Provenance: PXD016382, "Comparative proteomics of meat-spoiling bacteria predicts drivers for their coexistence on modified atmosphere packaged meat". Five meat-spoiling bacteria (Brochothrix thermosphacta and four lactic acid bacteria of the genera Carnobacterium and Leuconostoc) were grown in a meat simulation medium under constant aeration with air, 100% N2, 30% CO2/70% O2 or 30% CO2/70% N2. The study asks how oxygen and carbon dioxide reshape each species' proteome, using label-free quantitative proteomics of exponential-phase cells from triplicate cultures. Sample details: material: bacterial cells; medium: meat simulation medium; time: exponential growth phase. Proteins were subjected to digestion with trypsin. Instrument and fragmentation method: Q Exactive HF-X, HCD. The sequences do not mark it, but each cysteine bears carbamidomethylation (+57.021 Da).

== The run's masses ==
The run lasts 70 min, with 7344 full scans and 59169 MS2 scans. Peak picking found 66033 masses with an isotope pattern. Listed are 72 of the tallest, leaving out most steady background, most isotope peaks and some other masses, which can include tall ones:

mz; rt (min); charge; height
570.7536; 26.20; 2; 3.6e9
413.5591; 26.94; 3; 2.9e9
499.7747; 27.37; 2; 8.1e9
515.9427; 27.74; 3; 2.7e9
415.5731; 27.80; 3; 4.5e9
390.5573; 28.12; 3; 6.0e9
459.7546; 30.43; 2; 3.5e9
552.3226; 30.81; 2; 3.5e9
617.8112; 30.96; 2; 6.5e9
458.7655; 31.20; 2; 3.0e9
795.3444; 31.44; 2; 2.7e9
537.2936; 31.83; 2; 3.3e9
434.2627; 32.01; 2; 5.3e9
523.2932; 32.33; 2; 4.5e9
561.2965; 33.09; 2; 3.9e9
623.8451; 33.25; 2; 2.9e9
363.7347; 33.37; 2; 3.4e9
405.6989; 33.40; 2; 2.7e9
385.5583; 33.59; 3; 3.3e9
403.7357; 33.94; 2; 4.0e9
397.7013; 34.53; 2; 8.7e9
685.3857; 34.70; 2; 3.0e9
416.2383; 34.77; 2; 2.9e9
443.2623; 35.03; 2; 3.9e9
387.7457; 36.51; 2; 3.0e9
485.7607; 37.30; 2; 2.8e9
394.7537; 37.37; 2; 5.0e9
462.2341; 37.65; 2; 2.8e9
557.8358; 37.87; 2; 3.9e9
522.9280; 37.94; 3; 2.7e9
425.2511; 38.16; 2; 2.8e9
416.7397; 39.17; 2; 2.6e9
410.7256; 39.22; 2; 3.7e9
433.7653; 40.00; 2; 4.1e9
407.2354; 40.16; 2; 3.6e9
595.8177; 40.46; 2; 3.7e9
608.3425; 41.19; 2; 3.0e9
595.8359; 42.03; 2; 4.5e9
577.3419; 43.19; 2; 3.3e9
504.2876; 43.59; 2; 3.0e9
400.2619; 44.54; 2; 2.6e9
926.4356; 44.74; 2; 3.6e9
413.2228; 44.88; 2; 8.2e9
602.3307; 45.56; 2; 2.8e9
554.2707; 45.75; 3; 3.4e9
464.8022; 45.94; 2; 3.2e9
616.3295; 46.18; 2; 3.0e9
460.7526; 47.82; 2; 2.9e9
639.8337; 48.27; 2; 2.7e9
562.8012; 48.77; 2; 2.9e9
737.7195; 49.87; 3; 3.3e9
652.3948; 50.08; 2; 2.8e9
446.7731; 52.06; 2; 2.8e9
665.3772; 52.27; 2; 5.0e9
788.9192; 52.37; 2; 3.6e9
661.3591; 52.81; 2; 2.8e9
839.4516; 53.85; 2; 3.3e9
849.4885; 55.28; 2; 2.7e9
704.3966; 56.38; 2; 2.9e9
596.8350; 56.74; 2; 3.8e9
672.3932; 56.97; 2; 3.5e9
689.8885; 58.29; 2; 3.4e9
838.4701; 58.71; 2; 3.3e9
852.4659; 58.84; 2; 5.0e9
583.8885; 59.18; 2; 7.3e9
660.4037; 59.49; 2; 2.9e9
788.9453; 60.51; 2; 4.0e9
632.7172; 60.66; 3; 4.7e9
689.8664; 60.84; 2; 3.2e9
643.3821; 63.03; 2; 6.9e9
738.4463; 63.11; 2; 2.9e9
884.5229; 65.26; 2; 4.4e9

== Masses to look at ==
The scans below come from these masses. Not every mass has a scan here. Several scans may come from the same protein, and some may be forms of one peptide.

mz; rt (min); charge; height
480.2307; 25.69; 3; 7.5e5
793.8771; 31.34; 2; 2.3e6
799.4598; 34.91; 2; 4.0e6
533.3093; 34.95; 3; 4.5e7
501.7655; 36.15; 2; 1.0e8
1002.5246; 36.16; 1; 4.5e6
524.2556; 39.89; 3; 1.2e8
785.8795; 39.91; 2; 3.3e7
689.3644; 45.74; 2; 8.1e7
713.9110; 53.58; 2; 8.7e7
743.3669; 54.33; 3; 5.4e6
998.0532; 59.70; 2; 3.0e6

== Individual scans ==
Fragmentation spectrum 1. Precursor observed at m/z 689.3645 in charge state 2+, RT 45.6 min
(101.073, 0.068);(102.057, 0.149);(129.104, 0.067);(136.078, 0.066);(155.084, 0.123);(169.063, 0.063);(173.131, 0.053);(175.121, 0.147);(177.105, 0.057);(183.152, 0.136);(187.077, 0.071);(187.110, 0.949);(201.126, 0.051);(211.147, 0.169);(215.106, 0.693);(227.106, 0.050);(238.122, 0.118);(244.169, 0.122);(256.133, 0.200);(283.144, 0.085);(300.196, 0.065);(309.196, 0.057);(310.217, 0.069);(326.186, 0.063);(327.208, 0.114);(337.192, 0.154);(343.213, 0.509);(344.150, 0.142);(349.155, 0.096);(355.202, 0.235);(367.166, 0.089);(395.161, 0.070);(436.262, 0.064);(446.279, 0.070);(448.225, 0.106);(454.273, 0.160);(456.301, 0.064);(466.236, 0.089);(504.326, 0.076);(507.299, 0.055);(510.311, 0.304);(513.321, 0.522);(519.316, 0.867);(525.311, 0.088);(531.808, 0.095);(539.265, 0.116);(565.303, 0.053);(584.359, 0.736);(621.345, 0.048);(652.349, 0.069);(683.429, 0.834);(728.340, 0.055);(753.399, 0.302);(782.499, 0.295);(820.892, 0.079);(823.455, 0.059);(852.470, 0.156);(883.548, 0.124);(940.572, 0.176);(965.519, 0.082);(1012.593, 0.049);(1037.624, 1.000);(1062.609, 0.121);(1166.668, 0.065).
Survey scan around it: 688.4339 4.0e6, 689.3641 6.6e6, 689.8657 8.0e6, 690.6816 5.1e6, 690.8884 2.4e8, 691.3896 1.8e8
Rank 1: EGEPLVTIYSNR, 0.90
From: Pyrimidine-nucleoside phosphorylase (pdp, A0A2X0QIN5)
Ion assignments:
a1: 102.057
Y immonium: 136.078
b2-H2O: 169.063
y1: 175.121
b2: 187.077
b4-H2O: 395.161
y9++: 531.808
y4: 539.265
y5: 652.349
y6: 753.399
y7: 852.470
y9: 1062.609

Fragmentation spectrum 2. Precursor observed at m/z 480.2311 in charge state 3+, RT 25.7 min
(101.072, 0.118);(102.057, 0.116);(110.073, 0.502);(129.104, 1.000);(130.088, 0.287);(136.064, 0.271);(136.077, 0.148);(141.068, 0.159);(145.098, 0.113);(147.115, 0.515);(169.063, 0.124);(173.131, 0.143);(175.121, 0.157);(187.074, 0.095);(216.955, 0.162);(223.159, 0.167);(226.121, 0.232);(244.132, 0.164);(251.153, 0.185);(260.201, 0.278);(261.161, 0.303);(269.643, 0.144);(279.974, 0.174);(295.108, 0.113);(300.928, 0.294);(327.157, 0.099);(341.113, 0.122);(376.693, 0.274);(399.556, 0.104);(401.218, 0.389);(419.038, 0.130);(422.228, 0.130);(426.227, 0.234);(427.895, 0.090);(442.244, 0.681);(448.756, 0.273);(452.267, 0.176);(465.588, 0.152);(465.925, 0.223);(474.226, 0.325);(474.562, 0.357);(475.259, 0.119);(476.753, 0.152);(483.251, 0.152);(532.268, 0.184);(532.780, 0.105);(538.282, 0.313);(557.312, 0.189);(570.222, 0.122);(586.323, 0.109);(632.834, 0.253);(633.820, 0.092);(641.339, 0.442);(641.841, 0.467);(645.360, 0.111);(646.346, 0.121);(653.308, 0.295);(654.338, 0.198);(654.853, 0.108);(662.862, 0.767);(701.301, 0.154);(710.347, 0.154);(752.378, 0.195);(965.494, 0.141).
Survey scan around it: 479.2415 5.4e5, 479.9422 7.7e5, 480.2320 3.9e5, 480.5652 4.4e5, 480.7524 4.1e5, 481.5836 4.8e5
Rank 1: QGGDETVVDHPER, 0.99
From: Pyrimidine-nucleoside phosphorylase (pdp, A0A2X0QIN5)
Ion assignments:
a1: 101.072
E immonium: 102.057
H immonium: 110.073
b2-NH3: 169.063
y1: 175.121
y4++: 269.643
y5++: 327.157
b4-NH3: 341.113
y6++: 376.693
y3: 401.218
y7++: 426.227
prec-H2O+++: 474.226
prec-H2O+++ iso1: 474.562
y8++: 476.753
y9-H2O++: 532.268
y4: 538.282
b6-H2O: 570.222
y5: 653.308
y6: 752.378

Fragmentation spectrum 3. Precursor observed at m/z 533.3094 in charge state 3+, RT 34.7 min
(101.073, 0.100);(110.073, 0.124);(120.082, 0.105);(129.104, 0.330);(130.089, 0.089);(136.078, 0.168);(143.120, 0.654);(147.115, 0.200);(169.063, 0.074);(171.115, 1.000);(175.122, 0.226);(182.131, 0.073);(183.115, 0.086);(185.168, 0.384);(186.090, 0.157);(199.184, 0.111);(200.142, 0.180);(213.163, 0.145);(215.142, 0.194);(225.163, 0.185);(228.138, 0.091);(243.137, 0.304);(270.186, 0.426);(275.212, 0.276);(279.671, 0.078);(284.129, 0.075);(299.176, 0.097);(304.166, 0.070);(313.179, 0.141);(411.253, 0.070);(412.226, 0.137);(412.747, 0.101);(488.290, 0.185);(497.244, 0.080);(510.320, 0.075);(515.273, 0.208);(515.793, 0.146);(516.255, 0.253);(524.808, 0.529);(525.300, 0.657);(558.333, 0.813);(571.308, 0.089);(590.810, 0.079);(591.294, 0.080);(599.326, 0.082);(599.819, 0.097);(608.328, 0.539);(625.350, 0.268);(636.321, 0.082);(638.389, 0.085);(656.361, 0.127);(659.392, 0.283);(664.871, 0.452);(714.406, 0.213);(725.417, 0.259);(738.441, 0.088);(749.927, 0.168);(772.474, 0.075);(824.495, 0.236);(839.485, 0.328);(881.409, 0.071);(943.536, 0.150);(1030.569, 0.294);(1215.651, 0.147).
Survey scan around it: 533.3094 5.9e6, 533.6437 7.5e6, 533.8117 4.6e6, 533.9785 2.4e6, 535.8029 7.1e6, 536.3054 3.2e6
Rank 1: VAVIGQSGNLTPADKK, 0.99
From: Pyrimidine-nucleoside phosphorylase (pdp, A0A2X0QIN5)
Ion assignments:
Q immonium: 101.073
y1-H2O: 129.104
y1-NH3: 130.089
a2: 143.120
y1: 147.115
b2: 171.115
internal-VI-CO: 185.168
internal-GQ: 186.090
internal-VI: 213.163
internal-LT: 215.142
b3: 270.186
y2: 275.212
y5++: 279.671
internal-PAD: 284.129
internal-IGQ: 299.176
internal-PADK: 412.226
y5: 558.333
y11-NH3++: 571.308
y12-H2O++: 599.326
y12-NH3++: 599.819
y12++: 608.328
y13-NH3++: 656.361
y13++: 664.871
y14++: 714.406
y15++: 749.927
y7: 772.474
y9: 943.536
y10: 1030.569
y12: 1215.651
Likely also present: QVTIHALER/2 at m/z 533.81, with y1 175.122, b2 228.138, y2 304.166, y4 488.290, y5 625.350, y6 738.441, y7 839.485

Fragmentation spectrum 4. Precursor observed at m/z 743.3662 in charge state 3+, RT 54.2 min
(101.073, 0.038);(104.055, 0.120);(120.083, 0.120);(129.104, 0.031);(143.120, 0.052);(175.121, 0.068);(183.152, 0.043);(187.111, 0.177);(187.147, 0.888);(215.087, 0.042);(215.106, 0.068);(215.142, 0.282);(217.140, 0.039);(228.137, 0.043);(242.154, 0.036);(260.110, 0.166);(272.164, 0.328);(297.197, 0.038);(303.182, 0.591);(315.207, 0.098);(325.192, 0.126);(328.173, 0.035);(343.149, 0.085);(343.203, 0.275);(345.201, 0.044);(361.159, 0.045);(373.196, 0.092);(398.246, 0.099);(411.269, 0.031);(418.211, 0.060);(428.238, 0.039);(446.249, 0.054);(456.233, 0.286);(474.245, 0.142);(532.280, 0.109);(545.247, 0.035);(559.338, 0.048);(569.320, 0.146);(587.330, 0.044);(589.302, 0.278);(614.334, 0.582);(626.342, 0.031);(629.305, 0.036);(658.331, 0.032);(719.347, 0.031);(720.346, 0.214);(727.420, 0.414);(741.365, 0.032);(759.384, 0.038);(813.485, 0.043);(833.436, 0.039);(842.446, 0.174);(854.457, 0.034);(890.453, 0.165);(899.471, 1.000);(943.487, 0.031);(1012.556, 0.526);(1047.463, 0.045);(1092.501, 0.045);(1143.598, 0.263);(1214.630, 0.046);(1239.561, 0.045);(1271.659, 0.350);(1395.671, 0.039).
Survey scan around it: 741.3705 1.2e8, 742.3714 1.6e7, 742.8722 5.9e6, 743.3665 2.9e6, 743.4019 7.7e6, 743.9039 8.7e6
Rank 1: DVSFEVDKGDFVGIMGPSGSGK, 0.90
From: ABC transporter (ATP-binding protein) efflux of cationic peptides bacitracin ABC efflux transporter (yxdL, A0A1D2L950)
Ion assignments:
M immonium: 104.055
F immonium: 120.083
y1-H2O: 129.104
a2: 187.111
b2: 215.106
y6: 532.280
y7: 589.302
y8: 720.346
y9: 833.436
y10: 890.453
b10: 1092.501
b11: 1239.561
b13: 1395.671
Likely also present: TIGAMLGDLPVDQR/2 at m/z 743.40, with y1 175.121, b2 215.142, b3 272.164, y2 303.182, b4 343.203, y3 418.211, b5 474.245, b6 587.330, y5 614.334, y6 727.420, b8 759.384, y7 842.446, y8 899.471, y9 1012.556, y10 1143.598, y11 1214.630, y12 1271.659

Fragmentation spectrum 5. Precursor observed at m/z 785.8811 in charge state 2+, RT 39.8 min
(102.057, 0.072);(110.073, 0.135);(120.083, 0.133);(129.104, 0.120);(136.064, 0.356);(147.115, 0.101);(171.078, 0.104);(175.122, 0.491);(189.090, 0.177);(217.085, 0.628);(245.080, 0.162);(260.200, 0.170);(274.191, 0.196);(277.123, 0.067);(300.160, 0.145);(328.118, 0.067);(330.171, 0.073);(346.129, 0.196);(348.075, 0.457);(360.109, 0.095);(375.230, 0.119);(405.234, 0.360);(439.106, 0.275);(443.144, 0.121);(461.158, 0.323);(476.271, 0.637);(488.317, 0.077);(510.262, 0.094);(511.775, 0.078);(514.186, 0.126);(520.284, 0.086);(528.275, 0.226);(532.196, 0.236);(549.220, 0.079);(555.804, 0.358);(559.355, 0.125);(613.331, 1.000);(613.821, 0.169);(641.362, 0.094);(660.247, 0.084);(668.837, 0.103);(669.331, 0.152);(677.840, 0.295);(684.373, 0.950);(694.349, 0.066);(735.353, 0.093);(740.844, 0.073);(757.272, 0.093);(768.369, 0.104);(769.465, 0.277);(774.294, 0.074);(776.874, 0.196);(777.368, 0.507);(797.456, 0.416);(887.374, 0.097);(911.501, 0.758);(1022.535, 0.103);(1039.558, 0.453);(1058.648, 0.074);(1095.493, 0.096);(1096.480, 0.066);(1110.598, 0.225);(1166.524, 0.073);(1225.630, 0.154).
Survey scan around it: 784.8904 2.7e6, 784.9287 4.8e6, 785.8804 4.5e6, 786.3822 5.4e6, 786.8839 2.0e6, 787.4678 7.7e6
Rank 1: TDEDAQNLAHAMVR, 0.99
From: Pyrimidine-nucleoside phosphorylase (pdp, A0A2X0QIN5)
Ion assignments:
E immonium: 102.057
H immonium: 110.073
y1: 175.122
a2: 189.090
b2: 217.085
internal-DE: 245.080
y2: 274.191
b3-H2O: 328.118
b3: 346.129
internal-DED: 360.109
y3: 405.234
b4-H2O: 443.144
b4: 461.158
y4: 476.271
y9-NH3++: 511.775
b5-H2O: 514.186
y9++: 520.284
b5: 532.196
y10++: 555.804
y5: 613.331
y12-H2O++: 668.837
y12-NH3++: 669.331
y12++: 677.840
y6: 684.373
y13++: 735.353
b7-NH3: 757.272
b7: 774.294
prec-H2O++: 776.874
prec-NH3++: 777.368
y7: 797.456
y8: 911.501
y9-NH3: 1022.535
y9: 1039.558
b10: 1095.493
y10: 1110.598
b11: 1166.524
y11: 1225.630

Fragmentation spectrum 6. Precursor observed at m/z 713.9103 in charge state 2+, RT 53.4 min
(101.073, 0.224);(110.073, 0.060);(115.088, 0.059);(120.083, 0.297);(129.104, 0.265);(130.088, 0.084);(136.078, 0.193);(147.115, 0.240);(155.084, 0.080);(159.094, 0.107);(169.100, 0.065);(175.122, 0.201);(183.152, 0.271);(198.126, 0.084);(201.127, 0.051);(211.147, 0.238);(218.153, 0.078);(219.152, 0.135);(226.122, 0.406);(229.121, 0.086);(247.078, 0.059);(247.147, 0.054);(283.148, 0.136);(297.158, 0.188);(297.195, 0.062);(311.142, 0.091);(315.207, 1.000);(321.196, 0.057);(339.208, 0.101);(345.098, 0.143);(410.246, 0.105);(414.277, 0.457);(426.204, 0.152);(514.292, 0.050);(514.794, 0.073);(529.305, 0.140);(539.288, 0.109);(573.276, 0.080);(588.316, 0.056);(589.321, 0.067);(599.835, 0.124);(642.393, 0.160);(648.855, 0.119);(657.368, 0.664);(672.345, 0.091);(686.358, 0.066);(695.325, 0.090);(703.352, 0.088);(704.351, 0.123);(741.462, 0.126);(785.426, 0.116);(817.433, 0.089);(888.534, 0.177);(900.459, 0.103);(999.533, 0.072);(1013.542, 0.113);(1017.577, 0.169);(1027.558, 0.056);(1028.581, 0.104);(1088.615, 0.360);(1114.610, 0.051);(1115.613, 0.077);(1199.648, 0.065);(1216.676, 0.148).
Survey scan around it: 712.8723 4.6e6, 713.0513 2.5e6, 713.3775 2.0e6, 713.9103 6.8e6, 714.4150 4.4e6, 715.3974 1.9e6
Rank 1: LPQAEFVIDVPAK, 0.99
From: Pyrimidine-nucleoside phosphorylase (pdp, A0A2X0QIN5)
Ion assignments:
Q immonium: 101.073
F immonium: 120.083
y1-H2O: 129.104
y1-NH3: 130.088
y1: 147.115
internal-PA: 169.100
a2: 183.152
internal-PQ-CO: 198.126
y2-NH3: 201.127
b2: 211.147
y2: 218.153
internal-FV-CO: 219.152
internal-PQ: 226.122
internal-ID: 229.121
internal-FV: 247.147
internal-PQA: 297.158
y3-H2O: 297.195
y3: 315.207
b3-H2O: 321.196
b3: 339.208
b4: 410.246
y4: 414.277
internal-PQAE: 426.204
y5: 529.305
b5: 539.288
internal-PQAEF: 573.276
y11-H2O++: 599.835
y6: 642.393
y12-NH3++: 648.855
y12++: 657.368
internal-PQAEFV: 672.345
b6: 686.358
y7: 741.462
b7: 785.426
y8: 888.534
b9: 1013.542
y9: 1017.577
y10: 1088.615
y11-NH3: 1199.648
y11: 1216.676

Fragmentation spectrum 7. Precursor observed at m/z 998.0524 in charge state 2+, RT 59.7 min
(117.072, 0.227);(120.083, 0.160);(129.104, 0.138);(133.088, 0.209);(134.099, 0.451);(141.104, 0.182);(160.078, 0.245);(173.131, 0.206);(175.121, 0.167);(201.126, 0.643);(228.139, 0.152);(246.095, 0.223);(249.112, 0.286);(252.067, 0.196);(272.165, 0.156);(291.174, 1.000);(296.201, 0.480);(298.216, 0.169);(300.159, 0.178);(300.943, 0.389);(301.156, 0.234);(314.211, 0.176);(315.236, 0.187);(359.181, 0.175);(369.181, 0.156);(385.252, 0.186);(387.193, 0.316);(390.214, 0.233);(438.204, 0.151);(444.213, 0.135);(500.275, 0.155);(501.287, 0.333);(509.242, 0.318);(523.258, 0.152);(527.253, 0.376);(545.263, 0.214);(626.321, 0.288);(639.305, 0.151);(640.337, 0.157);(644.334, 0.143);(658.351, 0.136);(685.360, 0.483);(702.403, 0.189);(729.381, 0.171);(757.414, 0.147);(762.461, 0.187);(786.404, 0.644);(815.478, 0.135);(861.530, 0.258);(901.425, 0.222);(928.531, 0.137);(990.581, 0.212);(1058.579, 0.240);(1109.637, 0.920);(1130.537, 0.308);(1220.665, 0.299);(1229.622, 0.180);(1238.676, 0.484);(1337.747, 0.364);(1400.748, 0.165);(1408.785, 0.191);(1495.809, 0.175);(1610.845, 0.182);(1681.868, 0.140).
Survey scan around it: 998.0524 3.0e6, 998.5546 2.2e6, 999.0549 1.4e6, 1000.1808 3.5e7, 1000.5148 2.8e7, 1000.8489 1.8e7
Rank 1: ISIADSAVEPTLIHSIVTE, 0.99
From: Pyrimidine-nucleoside phosphorylase (pdp, A0A2X0QIN5)
Ion assignments:
a2: 173.131
b2: 201.126
y2: 249.112
internal-SIA: 272.165
b3-H2O: 296.201
internal-IAD: 300.159
b3: 314.211
b4: 385.252
internal-SIAD: 387.193
b5: 500.275
b7-H2O: 640.337
b7: 658.351
y6: 685.360
b8: 757.414
y10: 1109.637
y11-H2O: 1220.665
y11: 1238.676
y12: 1337.747
y13: 1408.785
y14: 1495.809
y15: 1610.845
y16: 1681.868

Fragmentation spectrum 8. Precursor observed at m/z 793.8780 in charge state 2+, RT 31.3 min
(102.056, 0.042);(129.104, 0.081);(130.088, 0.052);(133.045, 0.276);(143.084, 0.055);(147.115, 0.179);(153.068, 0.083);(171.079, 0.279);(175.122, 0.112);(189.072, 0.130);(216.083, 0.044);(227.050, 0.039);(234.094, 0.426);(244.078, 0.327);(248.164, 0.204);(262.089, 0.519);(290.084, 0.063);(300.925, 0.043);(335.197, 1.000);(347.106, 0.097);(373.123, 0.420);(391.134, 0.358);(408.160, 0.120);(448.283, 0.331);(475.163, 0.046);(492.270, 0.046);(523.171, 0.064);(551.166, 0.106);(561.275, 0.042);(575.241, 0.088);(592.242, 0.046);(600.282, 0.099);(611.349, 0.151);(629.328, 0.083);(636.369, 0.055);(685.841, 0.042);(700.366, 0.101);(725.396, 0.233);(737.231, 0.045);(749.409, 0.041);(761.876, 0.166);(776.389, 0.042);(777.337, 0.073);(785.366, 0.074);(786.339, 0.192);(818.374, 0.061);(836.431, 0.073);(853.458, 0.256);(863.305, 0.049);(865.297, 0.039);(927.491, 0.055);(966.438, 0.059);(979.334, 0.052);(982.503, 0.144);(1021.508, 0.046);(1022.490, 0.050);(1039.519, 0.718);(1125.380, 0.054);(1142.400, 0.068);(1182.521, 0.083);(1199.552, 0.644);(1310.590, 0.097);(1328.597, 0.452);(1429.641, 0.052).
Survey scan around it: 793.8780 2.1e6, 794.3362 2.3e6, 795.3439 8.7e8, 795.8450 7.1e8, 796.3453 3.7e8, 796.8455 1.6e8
Compared with scan 5, this peptide measures about 15.99 Da heavier. Recurring here: that scan's y1. Moved by the same mass, divided by the ion's charge: scan 5's y4 to 492.270, y5 to 629.328, y6 to 700.366, y8 to 927.491, y12++ to 685.841.
Rank 1: TDEDAQNLAHAM[Oxidation]VR, 0.90
From: Pyrimidine-nucleoside phosphorylase (pdp, A0A2X0QIN5)
Ion assignments:
E immonium: 102.056
y1: 175.122
y4: 492.270
b11-NH3++: 575.241
y5: 629.328
y6-CH4SO: 636.369
y12++: 685.841
y6: 700.366
prec-CH4SO++: 761.876
prec-NH3++: 785.366
y8: 927.491

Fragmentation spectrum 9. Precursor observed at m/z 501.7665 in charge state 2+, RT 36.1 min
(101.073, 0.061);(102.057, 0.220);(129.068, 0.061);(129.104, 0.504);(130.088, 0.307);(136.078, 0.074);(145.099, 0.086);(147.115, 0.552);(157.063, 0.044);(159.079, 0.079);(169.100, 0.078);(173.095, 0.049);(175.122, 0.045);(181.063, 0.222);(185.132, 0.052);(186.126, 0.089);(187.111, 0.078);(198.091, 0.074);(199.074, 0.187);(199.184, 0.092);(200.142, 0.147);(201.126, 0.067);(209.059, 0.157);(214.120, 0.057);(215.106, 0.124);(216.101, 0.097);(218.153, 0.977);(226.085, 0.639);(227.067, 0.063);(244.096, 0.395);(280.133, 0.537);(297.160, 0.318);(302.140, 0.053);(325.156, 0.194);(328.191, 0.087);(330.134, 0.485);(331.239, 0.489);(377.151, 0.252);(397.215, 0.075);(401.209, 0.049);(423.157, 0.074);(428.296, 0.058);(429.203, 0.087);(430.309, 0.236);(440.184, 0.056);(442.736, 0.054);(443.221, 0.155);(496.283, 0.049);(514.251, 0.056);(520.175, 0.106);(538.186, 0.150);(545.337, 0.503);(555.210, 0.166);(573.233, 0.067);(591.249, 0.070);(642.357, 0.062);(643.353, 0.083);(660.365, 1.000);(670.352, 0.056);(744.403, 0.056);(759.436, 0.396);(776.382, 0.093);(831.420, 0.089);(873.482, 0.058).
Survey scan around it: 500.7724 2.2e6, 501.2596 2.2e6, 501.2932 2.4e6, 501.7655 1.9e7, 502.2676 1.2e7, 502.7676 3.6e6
Rank 1: ENVDDVIAK, 0.99
From: Pyrimidine-nucleoside phosphorylase (pdp, A0A2X0QIN5)
Ion assignments:
a1: 102.057
y1-H2O: 129.104
y1-NH3: 130.088
y1: 147.115
internal-IA: 185.132
internal-NV-CO: 186.126
internal-VD-CO: 187.111
y2-H2O: 200.142
y2-NH3: 201.126
internal-NV: 214.120
internal-VD: 215.106
a2: 216.101
y2: 218.153
b2-H2O: 226.085
b2-NH3: 227.067
b2: 244.096
b3-H2O: 325.156
internal-DVI: 328.191
internal-VDD: 330.134
y3: 331.239
internal-VDDV: 429.203
y4: 430.309
b4-H2O: 440.184
internal-DDVI: 443.221
y5: 545.337
b5-H2O: 555.210
y6-H2O: 642.357
y6: 660.365
y7: 759.436
y8: 873.482

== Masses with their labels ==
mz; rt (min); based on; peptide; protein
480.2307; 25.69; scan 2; QGGDETVVDHPER; pdp
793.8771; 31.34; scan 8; TDEDAQNLAHAM[Oxidation]VR; pdp
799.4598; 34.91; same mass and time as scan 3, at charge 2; VAVIGQSGNLTPADKK; pdp
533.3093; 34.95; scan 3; VAVIGQSGNLTPADKK; pdp
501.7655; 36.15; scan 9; ENVDDVIAK; pdp
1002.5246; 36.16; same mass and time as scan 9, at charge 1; ENVDDVIAK; pdp
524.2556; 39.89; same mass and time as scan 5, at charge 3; TDEDAQNLAHAMVR; pdp
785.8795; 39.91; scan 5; TDEDAQNLAHAMVR; pdp
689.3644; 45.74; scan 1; EGEPLVTIYSNR; pdp
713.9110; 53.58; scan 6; LPQAEFVIDVPAK; pdp
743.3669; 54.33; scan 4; DVSFEVDKGDFVGIMGPSGSGK; yxdL
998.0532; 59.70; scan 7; ISIADSAVEPTLIHSIVTE; pdp

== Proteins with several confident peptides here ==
- Scans 1, 2, 3, 5, 6, 7, 8 and 9: 7 peptides of Pyrimidine-nucleoside phosphorylase (pdp, A0A2X0QIN5). These scans cover residues 148-163, 210-223, 316-341, 390-410 and 415-433 of its 433 residues.